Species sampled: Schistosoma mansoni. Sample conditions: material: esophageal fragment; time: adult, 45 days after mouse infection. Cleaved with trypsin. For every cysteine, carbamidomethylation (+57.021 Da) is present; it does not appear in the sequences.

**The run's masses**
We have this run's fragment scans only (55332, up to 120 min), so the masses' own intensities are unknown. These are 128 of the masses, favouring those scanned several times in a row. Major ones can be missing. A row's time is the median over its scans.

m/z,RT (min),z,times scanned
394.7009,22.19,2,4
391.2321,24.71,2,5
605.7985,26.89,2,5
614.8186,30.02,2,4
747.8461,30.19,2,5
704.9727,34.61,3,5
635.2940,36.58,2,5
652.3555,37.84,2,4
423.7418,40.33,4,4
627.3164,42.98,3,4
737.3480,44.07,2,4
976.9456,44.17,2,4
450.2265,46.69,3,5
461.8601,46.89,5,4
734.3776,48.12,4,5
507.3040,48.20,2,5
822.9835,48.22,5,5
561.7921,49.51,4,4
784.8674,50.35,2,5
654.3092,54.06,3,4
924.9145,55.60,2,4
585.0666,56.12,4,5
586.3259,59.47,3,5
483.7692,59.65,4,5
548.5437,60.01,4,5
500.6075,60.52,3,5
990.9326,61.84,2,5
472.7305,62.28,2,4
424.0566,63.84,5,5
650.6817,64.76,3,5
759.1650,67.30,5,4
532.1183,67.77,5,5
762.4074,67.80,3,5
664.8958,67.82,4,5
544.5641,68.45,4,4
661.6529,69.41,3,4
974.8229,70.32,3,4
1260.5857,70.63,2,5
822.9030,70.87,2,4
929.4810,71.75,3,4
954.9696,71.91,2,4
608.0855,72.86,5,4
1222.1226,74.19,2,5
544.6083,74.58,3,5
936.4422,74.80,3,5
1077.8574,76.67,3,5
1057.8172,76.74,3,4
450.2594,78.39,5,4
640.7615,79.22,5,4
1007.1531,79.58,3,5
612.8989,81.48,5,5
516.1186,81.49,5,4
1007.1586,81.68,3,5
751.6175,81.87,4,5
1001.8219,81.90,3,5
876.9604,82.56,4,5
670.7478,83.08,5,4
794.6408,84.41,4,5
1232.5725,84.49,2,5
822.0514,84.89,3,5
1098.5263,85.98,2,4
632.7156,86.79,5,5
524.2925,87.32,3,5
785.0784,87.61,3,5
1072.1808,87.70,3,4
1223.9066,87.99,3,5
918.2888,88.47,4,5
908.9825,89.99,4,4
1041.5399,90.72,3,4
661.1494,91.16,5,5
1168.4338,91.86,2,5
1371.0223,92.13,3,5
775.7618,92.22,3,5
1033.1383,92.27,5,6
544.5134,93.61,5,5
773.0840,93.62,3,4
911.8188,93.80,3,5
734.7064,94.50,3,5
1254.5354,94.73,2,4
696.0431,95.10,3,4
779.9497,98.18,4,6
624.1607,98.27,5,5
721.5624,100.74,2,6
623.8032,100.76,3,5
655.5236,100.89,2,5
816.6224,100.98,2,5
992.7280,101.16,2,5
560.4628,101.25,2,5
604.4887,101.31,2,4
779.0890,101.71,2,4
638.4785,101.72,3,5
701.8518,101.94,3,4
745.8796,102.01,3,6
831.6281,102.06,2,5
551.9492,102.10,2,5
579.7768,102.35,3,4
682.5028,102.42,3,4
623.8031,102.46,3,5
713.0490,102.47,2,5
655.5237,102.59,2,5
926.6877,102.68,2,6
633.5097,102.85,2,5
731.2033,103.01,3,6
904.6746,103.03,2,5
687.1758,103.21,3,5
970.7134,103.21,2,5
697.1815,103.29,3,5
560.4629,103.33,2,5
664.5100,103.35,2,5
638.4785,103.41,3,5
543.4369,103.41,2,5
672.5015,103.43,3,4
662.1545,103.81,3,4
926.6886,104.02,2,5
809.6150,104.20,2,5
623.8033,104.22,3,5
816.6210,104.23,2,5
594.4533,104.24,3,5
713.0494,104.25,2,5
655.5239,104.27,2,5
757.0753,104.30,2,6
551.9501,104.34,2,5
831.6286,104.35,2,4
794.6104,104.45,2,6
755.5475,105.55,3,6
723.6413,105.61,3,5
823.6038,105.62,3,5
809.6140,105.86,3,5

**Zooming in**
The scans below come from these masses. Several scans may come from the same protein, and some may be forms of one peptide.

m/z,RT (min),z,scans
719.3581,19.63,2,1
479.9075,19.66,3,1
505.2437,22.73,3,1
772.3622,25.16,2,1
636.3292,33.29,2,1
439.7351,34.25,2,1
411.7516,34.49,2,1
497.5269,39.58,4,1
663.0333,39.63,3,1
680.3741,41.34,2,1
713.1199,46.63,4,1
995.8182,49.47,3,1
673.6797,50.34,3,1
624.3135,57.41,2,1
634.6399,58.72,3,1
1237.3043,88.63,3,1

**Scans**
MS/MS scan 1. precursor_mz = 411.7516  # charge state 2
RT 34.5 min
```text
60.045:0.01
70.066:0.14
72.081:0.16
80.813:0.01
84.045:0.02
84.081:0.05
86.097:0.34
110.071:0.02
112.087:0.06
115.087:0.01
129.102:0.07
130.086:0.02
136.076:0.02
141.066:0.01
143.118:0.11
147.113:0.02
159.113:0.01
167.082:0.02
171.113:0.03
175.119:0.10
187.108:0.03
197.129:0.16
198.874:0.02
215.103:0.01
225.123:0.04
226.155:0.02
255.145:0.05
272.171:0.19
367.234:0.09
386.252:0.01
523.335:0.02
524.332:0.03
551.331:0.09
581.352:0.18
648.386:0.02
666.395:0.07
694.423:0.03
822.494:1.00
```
Call: RPPPISR
Match confidence: 75%
Peak annotations: [(175.12, "y1"), (666.40, "y6"), (648.39, "b6"), (551.33, "y5-H2O"), (272.17, "b5-H2O++"), (822.49, "precursor"), (60.05, "imm. S"), (70.07, "imm. P"), (86.10, "imm. L/I"), (112.09, "imm. R-NH3")]

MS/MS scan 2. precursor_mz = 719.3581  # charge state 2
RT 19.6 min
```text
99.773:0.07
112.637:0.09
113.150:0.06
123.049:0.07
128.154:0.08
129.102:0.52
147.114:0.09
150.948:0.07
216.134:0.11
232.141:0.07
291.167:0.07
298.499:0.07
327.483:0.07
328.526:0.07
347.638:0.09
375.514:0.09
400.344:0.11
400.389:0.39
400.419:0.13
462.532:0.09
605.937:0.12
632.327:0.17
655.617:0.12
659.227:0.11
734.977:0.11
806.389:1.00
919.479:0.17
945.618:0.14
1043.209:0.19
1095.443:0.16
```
Call: TSDSKLPTTTDGSK
Match confidence: 90%
Peak annotations: [(147.11, "y1"), (291.17, "y3"), (806.39, "y8"), (919.48, "y9"), (632.33, "b6"), (129.10, "y1-H2O"), (216.13, "y2-H2O")]

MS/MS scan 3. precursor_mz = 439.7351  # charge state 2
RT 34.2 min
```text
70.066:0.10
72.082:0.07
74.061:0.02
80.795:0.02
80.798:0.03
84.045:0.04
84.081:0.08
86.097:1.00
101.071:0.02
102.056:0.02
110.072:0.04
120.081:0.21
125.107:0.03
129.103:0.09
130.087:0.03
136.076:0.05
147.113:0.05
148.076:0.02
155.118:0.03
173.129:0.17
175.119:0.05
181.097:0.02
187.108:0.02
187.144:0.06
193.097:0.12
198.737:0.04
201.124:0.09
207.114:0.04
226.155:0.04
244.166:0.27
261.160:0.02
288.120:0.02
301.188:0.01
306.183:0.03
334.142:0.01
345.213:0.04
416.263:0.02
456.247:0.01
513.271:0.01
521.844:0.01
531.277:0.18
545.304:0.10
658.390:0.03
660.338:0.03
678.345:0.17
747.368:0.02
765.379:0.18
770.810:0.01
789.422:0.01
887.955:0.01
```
Call: LSFGETPK
Match confidence: 99%
Peak annotations: [(147.11, "y1"), (244.17, "y2"), (345.21, "y3"), (531.28, "y5"), (678.35, "y6"), (765.38, "y7"), (201.12, "b2"), (129.10, "y1-H2O"), (130.09, "y1-NH3"), (226.16, "y2-H2O"), (456.25, "y4-H2O"), (513.27, "y5-H2O"), (660.34, "y6-H2O"), (747.37, "y7-H2O"), (173.13, "a2"), (288.12, "GET internal"), (334.14, "FGE internal"), (70.07, "imm. P"), (74.06, "imm. T"), (84.05, "imm. E-H2O"), (84.08, "imm. K-NH3"), (86.10, "imm. L/I"), (102.06, "imm. E"), (120.08, "imm. F")]

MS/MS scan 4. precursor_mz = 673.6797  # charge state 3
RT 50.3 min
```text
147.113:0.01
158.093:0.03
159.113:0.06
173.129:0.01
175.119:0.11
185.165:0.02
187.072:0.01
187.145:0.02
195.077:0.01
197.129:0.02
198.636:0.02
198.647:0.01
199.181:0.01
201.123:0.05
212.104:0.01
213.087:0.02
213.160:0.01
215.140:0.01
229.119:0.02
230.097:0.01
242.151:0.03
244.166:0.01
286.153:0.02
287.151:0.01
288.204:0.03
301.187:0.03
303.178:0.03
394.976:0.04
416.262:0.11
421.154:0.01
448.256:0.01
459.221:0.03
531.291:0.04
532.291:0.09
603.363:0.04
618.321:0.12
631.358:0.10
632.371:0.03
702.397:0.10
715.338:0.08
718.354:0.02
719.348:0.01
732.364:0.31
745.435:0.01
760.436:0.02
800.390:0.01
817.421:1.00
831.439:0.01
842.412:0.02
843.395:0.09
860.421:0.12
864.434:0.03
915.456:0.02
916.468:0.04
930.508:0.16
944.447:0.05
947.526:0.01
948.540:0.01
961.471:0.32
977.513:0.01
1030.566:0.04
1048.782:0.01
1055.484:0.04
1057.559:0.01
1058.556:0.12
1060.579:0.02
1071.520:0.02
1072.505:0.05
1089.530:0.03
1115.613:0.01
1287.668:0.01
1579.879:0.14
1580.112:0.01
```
Call: FRDLVADLQTQNSDLQR
Match confidence: 99%
Peak annotations: [(175.12, "y1"), (303.18, "y2"), (416.26, "y3"), (531.29, "y4"), (618.32, "y5"), (732.36, "y6"), (860.42, "y7"), (961.47, "y8"), (1089.53, "y9"), (532.29, "b4"), (631.36, "b5"), (702.40, "b6"), (817.42, "b7"), (930.51, "b8"), (1058.56, "b9"), (1287.67, "b11"), (158.09, "y1-NH3"), (286.15, "y2-NH3"), (715.34, "y6-NH3"), (842.41, "y7-H2O"), (843.40, "y7-NH3"), (944.45, "y8-NH3"), (1071.52, "y9-H2O"), (1072.51, "y9-NH3"), (287.15, "b2-NH3"), (800.39, "b7-NH3"), (603.36, "a5"), (1030.57, "a9"), (185.17, "LV-CO internal"), (187.07, "AD internal"), (201.12, "DL-CO internal"), (213.16, "LV internal"), (229.12, "DL internal"), (242.15, "LQ internal")]

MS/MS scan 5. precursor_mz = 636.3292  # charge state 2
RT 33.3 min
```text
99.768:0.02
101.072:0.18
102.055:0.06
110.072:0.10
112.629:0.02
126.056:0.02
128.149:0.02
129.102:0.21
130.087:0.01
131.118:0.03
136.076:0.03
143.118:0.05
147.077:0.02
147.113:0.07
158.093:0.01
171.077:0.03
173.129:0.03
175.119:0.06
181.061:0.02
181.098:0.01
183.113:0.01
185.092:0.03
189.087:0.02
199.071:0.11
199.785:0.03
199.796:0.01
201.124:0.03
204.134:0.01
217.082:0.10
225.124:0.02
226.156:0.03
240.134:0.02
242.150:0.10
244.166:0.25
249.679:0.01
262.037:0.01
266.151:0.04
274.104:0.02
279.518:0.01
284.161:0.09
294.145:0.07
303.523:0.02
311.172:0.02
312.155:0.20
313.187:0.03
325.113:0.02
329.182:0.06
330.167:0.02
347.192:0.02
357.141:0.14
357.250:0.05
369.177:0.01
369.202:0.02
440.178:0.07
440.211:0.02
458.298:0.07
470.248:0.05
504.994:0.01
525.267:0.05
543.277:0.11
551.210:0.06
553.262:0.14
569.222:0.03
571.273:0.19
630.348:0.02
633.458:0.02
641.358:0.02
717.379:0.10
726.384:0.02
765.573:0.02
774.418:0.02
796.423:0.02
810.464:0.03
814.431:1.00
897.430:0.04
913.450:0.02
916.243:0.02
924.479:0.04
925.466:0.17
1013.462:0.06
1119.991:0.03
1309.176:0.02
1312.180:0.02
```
Call: ESIQPSGDTLPK
Match confidence: 99%
Peak annotations: [(147.11, "y1"), (244.17, "y2"), (357.25, "y3"), (458.30, "y4"), (630.35, "y6"), (717.38, "y7"), (814.43, "y8"), (217.08, "b2"), (330.17, "b3"), (129.10, "y1-H2O"), (130.09, "y1-NH3"), (226.16, "y2-H2O"), (796.42, "y8-H2O"), (924.48, "y9-H2O"), (925.47, "y9-NH3"), (199.07, "b2-H2O"), (312.16, "b3-H2O"), (440.21, "b4-H2O"), (102.06, "a1"), (189.09, "a2"), (173.13, "SI-CO internal"), (183.11, "SI-H2O internal"), (185.09, "PS internal"), (201.12, "SI internal"), (242.15, "IQ internal"), (274.10, "GDT internal"), (311.17, "SIQ-H2O internal"), (329.18, "SIQ internal"), (357.14, "PSGD internal"), (571.27, "PSGDTL internal"), (101.07, "imm. Q")]

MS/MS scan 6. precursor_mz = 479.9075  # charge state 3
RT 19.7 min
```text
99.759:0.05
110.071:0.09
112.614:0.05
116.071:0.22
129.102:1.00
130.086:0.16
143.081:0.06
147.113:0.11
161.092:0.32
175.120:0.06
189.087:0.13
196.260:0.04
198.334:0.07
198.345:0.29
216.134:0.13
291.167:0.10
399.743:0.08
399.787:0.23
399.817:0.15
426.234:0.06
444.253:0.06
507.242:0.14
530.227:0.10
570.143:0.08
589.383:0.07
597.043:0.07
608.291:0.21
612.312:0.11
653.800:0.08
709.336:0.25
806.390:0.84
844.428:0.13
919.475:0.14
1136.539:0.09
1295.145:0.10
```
The same neutral mass as scan 2, in a different charge state and at about the same time. Recurring here: scan 2's y1, y3, y8 and y9.
Call: TSDSKLPTTTDGSK
Match confidence: 99%
Peak annotations: [(147.11, "y1"), (291.17, "y3"), (507.24, "y5"), (608.29, "y6"), (709.34, "y7"), (806.39, "y8"), (919.48, "y9"), (189.09, "b2"), (129.10, "y1-H2O"), (130.09, "y1-NH3"), (216.13, "y2-H2O"), (161.09, "a2")]

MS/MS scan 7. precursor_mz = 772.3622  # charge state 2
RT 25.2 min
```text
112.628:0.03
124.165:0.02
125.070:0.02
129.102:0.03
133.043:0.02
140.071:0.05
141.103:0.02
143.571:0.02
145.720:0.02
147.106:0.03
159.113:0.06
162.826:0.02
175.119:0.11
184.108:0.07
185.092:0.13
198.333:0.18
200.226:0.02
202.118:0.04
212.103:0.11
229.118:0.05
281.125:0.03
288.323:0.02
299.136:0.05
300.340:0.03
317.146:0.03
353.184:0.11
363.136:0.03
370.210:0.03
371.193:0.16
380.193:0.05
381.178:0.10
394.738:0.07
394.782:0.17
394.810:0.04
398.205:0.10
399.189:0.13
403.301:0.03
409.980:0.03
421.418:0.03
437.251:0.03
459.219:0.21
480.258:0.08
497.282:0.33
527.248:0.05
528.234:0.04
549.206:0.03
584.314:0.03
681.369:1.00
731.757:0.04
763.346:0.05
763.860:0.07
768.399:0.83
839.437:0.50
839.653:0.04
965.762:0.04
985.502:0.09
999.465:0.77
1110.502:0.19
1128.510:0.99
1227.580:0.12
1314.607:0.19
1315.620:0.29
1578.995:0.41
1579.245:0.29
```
Call: QTSVECASPSPGPAR
Match confidence: 99%
Peak annotations: [(175.12, "y1"), (497.28, "y5"), (584.31, "y6"), (681.37, "y7"), (768.40, "y8"), (839.44, "y9"), (999.47, "y10"), (1128.51, "y11"), (1227.58, "y12"), (1314.61, "y13"), (317.15, "b3"), (480.26, "y5-NH3"), (1110.50, "y11-H2O"), (212.10, "b2-H2O"), (299.14, "b3-H2O"), (398.21, "b4-H2O"), (399.19, "b4-NH3"), (527.25, "b5-H2O"), (528.23, "b5-NH3"), (202.12, "a2"), (185.09, "SP internal"), (229.12, "VE internal"), (133.04, "imm. C(cam)"), (1315.62, "y13 13C")]

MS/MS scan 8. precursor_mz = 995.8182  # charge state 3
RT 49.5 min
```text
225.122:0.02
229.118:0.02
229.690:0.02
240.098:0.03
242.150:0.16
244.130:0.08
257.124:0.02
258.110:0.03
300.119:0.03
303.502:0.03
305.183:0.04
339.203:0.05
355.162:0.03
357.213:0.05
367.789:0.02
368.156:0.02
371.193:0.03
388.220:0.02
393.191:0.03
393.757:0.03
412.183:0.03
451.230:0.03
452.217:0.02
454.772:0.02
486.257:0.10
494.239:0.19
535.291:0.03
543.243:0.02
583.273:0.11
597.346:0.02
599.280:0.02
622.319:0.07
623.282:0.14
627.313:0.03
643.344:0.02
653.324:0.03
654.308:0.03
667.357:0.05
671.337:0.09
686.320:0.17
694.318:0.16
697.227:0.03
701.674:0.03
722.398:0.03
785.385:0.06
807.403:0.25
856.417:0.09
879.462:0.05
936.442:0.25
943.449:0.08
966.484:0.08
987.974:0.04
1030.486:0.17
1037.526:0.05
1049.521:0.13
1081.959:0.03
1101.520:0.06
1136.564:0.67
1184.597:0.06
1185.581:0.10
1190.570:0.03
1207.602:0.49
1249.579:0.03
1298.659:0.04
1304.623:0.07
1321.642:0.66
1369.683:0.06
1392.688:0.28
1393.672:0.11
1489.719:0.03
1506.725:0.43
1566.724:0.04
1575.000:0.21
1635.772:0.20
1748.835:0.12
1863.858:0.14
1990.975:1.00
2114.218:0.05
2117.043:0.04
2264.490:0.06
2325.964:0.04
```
Call: LQEQQQQLHSTVSTEFASSAVSFM[Oxidation]GTK
Match confidence: 99%
Peak annotations: [(305.18, "y3"), (452.22, "y4"), (599.28, "y5"), (686.32, "y6"), (785.39, "y7"), (393.19, "y7++"), (856.42, "y8"), (943.45, "y9"), (1030.49, "y10"), (1101.52, "y11"), (242.15, "b2"), (371.19, "b3"), (627.31, "b5"), (1321.64, "b11"), (388.22, "y4-CH4SO"), (622.32, "y6-CH4SO"), (966.48, "y10-CH4SO"), (1037.53, "y11-CH4SO"), (1184.60, "y12-CH4SO"), (1748.84, "y17-NH3"), (225.12, "b2-NH3"), (1304.62, "b11-NH3"), (1489.72, "b13-H2O"), (1185.58, "b22-NH3++")]
Apparently also in the isolation window: KDLENANASLELAETSMR/2 at m/z 996.49, with b2 244.13, b3 357.21, b4 486.26, y4 494.24, y5 623.28, b6 671.34, y6 694.32, y7 807.40, y8 936.44, y10 1136.56, y11 1207.60, b12 1298.66, y14 1506.73, y15 1635.77

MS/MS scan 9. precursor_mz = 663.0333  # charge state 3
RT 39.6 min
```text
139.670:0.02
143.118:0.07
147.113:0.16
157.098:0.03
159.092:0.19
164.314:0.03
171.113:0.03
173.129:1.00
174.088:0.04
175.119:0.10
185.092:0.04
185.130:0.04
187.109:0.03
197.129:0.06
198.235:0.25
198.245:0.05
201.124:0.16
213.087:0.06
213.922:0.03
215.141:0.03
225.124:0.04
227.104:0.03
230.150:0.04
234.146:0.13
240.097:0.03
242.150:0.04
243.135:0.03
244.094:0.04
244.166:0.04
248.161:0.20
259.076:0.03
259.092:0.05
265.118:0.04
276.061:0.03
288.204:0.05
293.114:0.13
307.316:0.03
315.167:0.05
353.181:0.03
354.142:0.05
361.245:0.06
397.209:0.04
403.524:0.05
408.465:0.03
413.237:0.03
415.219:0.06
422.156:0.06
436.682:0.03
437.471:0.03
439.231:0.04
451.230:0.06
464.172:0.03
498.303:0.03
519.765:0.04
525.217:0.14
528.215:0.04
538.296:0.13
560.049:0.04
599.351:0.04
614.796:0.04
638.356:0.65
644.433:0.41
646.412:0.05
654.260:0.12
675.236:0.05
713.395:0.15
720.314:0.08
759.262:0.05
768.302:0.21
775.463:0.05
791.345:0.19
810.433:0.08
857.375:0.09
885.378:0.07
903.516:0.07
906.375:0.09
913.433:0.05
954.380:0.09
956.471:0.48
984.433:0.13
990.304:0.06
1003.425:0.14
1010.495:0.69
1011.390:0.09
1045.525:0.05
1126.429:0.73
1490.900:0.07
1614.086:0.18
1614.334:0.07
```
Call: LRDLTNQDKQEITALTK
Match confidence: 90%
Peak annotations: [(147.11, "y1"), (248.16, "y2"), (361.25, "y3"), (646.41, "y6"), (775.46, "y7"), (903.52, "y8"), (498.30, "b4"), (599.35, "b5"), (713.40, "b6"), (956.47, "b8"), (230.15, "y2-H2O")]

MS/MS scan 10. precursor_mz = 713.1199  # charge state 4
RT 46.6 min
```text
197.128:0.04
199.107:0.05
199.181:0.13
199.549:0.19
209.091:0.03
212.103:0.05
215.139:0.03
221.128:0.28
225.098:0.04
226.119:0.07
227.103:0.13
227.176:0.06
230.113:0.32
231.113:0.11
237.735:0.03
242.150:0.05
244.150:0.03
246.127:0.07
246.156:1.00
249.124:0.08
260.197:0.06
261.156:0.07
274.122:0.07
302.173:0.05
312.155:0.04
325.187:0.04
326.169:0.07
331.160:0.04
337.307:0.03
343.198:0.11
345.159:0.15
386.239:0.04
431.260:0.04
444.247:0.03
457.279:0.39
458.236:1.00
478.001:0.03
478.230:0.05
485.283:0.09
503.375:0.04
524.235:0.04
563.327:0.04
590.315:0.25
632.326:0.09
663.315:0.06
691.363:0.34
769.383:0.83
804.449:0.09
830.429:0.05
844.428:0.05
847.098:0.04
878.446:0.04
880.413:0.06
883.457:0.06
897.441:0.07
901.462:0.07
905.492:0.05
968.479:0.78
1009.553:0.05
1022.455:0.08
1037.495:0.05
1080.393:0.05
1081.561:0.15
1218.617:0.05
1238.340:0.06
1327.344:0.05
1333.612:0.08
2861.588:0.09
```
Call: TSDSKLPTTTDGSKIPEVSTITGASDIK
Match confidence: 90%
Peak annotations: [(260.20, "y2"), (590.32, "y6"), (691.36, "y7"), (804.45, "y8"), (905.49, "y9"), (632.33, "b6"), (830.43, "b8"), (444.25, "y4-H2O")]
Apparently also in the isolation window: FTTQLIINKPTSGDNHIAQPVDPDAR/4 at m/z 712.87, with y2 246.16, b2 249.12, y4 458.24, b4 478.23, y7 769.38, y8 897.44, y9 968.48, y10 1081.56, y11 1218.62

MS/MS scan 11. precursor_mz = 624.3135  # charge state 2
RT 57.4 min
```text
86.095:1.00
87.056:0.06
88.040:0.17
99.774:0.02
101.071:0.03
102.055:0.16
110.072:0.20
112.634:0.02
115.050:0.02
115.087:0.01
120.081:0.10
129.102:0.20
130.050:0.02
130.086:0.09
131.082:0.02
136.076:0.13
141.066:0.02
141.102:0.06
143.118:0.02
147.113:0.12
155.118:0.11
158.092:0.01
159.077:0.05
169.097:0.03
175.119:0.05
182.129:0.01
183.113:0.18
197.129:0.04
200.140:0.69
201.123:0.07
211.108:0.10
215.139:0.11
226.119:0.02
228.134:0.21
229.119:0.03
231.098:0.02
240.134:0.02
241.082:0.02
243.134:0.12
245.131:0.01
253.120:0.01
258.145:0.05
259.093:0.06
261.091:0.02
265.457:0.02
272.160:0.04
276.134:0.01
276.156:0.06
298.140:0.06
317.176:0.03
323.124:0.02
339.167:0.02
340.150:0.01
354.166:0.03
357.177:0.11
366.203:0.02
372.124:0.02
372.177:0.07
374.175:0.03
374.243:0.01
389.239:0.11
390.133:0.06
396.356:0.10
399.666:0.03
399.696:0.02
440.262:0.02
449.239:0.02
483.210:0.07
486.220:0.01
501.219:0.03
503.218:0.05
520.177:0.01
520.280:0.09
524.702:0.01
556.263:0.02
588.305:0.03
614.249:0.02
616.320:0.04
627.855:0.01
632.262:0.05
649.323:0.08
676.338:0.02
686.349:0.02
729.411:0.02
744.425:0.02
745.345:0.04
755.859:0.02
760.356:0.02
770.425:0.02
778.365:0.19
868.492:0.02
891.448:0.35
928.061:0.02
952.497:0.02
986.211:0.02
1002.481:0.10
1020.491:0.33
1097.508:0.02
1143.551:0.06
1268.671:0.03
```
Call: NLELEEMLEK
Match confidence: 99%
Peak annotations: [(147.11, "y1"), (276.16, "y2"), (389.24, "y3"), (520.28, "y4"), (649.32, "y5"), (778.37, "y6"), (891.45, "y7"), (1020.49, "y8"), (228.13, "b2"), (357.18, "b3"), (129.10, "y1-H2O"), (130.09, "y1-NH3"), (258.15, "y2-H2O"), (760.36, "y6-H2O"), (1002.48, "y8-H2O"), (211.11, "b2-NH3"), (339.17, "b3-H2O"), (340.15, "b3-NH3"), (87.06, "a1"), (200.14, "a2"), (215.14, "LE-CO internal"), (231.10, "EE-CO internal"), (241.08, "EE-H2O internal"), (243.13, "LE internal"), (245.13, "ML internal"), (259.09, "EE internal"), (261.09, "EM internal"), (354.17, "ELE-H2O internal"), (372.12, "EEM-H2O internal"), (372.18, "ELE internal"), (374.18, "EML internal"), (390.13, "EEM internal"), (501.22, "ELEE internal"), (503.22, "LEEM internal"), (86.10, "imm. L/I"), (102.06, "imm. E")]

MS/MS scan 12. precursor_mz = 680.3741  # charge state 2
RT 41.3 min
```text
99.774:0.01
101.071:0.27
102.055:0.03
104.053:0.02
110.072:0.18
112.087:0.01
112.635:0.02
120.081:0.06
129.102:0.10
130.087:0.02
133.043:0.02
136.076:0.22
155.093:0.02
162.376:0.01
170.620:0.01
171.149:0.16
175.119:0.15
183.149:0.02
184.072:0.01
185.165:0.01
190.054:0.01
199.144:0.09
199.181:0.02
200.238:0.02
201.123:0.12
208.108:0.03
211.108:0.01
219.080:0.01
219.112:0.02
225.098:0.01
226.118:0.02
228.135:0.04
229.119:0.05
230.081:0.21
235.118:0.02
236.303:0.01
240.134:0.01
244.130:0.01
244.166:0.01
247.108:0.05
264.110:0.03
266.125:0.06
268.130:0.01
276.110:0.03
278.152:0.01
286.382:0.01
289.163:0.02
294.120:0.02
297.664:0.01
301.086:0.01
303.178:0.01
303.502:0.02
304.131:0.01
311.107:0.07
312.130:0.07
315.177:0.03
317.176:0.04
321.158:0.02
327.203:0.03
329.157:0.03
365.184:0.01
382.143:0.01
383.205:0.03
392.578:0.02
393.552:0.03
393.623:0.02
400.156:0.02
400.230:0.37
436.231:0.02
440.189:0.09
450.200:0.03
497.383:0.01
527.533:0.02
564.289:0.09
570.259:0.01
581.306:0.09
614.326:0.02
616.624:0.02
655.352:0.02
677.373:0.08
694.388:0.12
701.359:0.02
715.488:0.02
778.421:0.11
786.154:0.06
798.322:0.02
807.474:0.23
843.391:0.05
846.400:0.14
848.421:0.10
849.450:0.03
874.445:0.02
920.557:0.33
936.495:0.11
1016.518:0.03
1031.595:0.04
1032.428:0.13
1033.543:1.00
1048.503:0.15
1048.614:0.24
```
Call: VVQPSATIQFNR
Match confidence: 99%
Peak annotations: [(175.12, "y1"), (289.16, "y2"), (436.23, "y3"), (564.29, "y4"), (677.37, "y5"), (778.42, "y6"), (936.50, "y8"), (1033.54, "y9"), (581.31, "y10++"), (199.14, "b2"), (327.20, "b3"), (1016.52, "y9-NH3"), (171.15, "a2"), (101.07, "imm. Q"), (112.09, "imm. R-NH3"), (120.08, "imm. F")]
Apparently also in the isolation window: YM[Oxidation]AEFSVDPQR/2 at m/z 679.81, with y2 303.18, b2 311.11, b3 382.14, y3 400.23, y5 614.33, y6 701.36, y9 1048.50

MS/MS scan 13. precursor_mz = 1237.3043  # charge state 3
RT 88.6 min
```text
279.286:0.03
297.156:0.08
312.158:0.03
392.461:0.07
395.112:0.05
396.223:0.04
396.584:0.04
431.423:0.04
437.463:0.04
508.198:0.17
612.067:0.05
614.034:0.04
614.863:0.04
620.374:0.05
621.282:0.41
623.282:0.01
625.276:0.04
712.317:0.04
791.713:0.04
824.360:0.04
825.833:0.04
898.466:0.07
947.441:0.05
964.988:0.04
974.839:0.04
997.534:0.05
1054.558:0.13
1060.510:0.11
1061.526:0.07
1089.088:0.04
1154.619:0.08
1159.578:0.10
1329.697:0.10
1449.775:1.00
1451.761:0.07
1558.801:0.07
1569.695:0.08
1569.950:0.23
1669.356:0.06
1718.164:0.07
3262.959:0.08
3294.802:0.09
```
Call: unassigned

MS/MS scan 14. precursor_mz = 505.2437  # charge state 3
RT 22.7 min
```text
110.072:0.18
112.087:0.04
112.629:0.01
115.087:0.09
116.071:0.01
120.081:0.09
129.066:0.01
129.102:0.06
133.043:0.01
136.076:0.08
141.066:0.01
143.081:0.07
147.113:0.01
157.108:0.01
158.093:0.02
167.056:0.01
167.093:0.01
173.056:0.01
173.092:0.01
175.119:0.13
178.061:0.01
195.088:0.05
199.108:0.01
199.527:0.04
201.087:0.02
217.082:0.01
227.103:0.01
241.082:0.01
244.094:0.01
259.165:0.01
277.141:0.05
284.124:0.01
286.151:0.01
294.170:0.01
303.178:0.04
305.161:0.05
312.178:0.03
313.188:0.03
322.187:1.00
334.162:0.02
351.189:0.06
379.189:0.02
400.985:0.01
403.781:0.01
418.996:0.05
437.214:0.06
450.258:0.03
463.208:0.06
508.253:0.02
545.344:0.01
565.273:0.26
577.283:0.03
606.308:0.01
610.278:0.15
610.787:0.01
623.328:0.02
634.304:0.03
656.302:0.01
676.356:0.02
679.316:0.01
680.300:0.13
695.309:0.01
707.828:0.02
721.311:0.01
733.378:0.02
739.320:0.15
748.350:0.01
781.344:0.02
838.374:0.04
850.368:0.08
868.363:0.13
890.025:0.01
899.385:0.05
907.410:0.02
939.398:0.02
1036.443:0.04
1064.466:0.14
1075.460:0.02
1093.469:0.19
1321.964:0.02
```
Call: VGHRPEGTDGADFR
Match confidence: 99%
Peak annotations: [(175.12, "y1"), (322.19, "y2"), (437.21, "y3"), (508.25, "y4"), (565.27, "y5"), (680.30, "y6"), (781.34, "y7"), (838.37, "y8"), (1064.47, "y10"), (610.79, "y11++"), (679.32, "y12++"), (707.83, "y13++"), (450.26, "b4"), (676.36, "b6"), (733.38, "b7"), (157.11, "y1-H2O"), (158.09, "y1-NH3"), (305.16, "y2-NH3"), (129.10, "a2"), (129.07, "GA internal"), (167.09, "GH-CO internal"), (173.06, "DG internal"), (195.09, "GH internal"), (199.11, "PE-CO internal"), (217.08, "TD internal"), (227.10, "PE internal"), (244.09, "DGA internal"), (284.12, "PEG internal"), (294.17, "HR internal"), (351.19, "GHR internal"), (110.07, "imm. H"), (112.09, "imm. R-NH3"), (120.08, "imm. F")]
Apparently also in the isolation window: AAEEFCQR/2 at m/z 505.72, with b2 143.08, y2 303.18, y3 463.21, y4 610.28, y5 739.32, y6 868.36, y7 939.40

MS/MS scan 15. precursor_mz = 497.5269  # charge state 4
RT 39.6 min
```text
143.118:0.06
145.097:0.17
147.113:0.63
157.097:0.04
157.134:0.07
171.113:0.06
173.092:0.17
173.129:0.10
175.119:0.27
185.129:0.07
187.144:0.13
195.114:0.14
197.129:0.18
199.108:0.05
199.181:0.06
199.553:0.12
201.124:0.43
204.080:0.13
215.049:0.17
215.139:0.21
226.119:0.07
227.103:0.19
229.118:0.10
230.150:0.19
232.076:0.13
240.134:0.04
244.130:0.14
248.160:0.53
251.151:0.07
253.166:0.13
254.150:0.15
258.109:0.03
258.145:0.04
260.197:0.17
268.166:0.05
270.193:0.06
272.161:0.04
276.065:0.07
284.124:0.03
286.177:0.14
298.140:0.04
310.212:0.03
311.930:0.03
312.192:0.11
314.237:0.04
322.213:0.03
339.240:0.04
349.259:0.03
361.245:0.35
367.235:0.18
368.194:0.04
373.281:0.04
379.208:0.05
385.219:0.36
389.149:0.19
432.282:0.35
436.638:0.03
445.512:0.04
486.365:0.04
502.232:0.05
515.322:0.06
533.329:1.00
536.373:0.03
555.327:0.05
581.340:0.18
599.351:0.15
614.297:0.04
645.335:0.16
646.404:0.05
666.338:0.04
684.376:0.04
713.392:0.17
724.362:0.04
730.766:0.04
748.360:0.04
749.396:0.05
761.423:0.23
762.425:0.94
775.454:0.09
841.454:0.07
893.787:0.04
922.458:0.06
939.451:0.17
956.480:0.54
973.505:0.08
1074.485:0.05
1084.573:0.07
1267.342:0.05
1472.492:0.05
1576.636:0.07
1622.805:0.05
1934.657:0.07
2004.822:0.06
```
Same neutral mass as scan 9, in a different charge state and at about the same time. Shared peaks include that scan's b5, b6, b8, y1, y2, y3 and y7.
Call: LRDLTNQDKQEITALTK
Match confidence: 99%
Peak annotations: [(147.11, "y1"), (248.16, "y2"), (361.25, "y3"), (432.28, "y4"), (533.33, "y5"), (775.45, "y7"), (270.19, "b2"), (385.22, "b3"), (599.35, "b5"), (713.39, "b6"), (841.45, "b7"), (956.48, "b8"), (1084.57, "b9"), (230.15, "y2-H2O"), (515.32, "y5-H2O"), (253.17, "b2-NH3"), (368.19, "b3-NH3"), (581.34, "b5-H2O"), (939.45, "b8-NH3"), (145.10, "TA-CO internal"), (157.13, "AL-CO internal"), (173.09, "TA internal"), (185.13, "AL internal"), (187.14, "LT-CO internal"), (197.13, "LT-H2O internal"), (201.12, "DL-CO internal"), (215.14, "LT internal"), (229.12, "DL internal"), (244.13, "DK internal"), (258.11, "QE internal"), (268.17, "ITA-H2O internal"), (286.18, "ITA internal")]

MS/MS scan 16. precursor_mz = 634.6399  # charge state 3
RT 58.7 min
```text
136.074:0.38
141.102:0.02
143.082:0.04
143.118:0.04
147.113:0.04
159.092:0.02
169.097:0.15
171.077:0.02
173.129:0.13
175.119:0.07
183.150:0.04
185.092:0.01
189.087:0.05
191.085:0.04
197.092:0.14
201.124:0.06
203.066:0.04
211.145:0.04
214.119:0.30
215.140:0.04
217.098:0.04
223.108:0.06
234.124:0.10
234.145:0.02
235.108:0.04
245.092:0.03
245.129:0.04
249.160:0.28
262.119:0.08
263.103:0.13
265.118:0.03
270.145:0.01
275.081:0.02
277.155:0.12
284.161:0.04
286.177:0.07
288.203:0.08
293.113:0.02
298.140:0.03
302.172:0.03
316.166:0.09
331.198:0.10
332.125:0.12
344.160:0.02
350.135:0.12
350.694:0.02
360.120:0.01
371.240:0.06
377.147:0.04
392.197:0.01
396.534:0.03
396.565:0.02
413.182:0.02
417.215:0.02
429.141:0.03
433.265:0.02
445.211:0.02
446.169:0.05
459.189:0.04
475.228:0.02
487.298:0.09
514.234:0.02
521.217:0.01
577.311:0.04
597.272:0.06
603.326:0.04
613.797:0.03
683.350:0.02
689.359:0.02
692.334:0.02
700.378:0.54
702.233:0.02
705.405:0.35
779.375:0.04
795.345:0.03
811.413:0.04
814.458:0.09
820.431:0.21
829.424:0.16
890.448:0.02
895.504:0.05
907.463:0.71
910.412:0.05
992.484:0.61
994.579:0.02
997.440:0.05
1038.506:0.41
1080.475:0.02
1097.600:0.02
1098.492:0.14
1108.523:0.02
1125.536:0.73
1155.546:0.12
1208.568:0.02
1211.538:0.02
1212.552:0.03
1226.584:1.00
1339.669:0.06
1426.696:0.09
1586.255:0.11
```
Call: VNFDSITSMSDAFRPSK
Match confidence: 99%
Peak annotations: [(147.11, "y1"), (234.15, "y2"), (331.20, "y3"), (487.30, "y4"), (705.41, "y6"), (820.43, "y7"), (907.46, "y8"), (1038.51, "y9"), (1125.54, "y10"), (1226.58, "y11"), (613.80, "y11++"), (1339.67, "y12"), (1426.70, "y13"), (214.12, "b2"), (1208.57, "y11-H2O"), (197.09, "b2-NH3"), (344.16, "b3-NH3"), (459.19, "b4-NH3"), (171.08, "TS-H2O internal"), (173.13, "SI-CO internal"), (185.09, "PS internal"), (189.09, "TS internal"), (201.12, "SI internal"), (203.07, "DS internal"), (215.14, "IT internal"), (234.12, "NF-CO internal"), (235.11, "FD-CO internal"), (262.12, "NF internal"), (263.10, "FD internal"), (284.16, "SIT-H2O internal"), (302.17, "SIT internal"), (332.13, "FDS-H2O internal"), (350.14, "FDS internal"), (377.15, "NFD internal")]

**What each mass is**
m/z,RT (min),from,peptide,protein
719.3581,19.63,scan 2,TSDSKLPTTTDGSK,Dynactin subunit 1 (A0A3Q0KPL2)
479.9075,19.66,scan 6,TSDSKLPTTTDGSK,Dynactin subunit 1 (A0A3Q0KPL2)
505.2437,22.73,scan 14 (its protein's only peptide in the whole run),VGHRPEGTDGADFR,Protein jagunal 1 (G4VQM4) (rests on one peptide)
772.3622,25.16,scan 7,QTSVECASPSPGPAR,Dynactin subunit 1 (A0A3Q0KPL2)
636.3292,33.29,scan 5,ESIQPSGDTLPK,Dynactin subunit 1 (A0A3Q0KPL2)
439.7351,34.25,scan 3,LSFGETPK,Dynactin subunit 1 (A0A3Q0KPL2)
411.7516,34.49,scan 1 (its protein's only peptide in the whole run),RPPPISR (uncertain),"Segment polarity protein dishevelled DVL-3 (A0A5K4FEP3), if the peptide is right (rests on one peptide)"
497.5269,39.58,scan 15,LRDLTNQDKQEITALTK,Dynactin subunit 1 (A0A3Q0KPL2)
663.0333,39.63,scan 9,LRDLTNQDKQEITALTK,Dynactin subunit 1 (A0A3Q0KPL2)
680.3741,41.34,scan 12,VVQPSATIQFNR,Dynactin subunit 1 (A0A3Q0KPL2)
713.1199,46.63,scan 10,TSDSKLPTTTDGSKIPEVSTITGASDIK,Dynactin subunit 1 (A0A3Q0KPL2)
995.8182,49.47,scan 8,LQEQQQQLHSTVSTEFASSAVSFM[Oxidation]GTK,Dynactin subunit 1 (A0A3Q0KPL2)
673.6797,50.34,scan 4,FRDLVADLQTQNSDLQR,Dynactin subunit 1 (A0A3Q0KPL2)
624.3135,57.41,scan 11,NLELEEMLEK,Dynactin subunit 1 (A0A3Q0KPL2)
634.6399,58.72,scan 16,VNFDSITSMSDAFRPSK,Eukaryotic translation initiation factor 3 subunit K (G4LUZ0)
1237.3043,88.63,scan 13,unassigned,-

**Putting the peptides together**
- Scans 2, 3, 4, 5, 6, 7, 8, 9, 10, 11, 12 and 15: 10 peptides of Dynactin subunit 1 (A0A3Q0KPL2). These scans cover residues 107-114, 219-230, 238-265, 486-502, 556-565, 629-645, 653-679, 1286-1300 and 1436-1447 of its 1541 residues.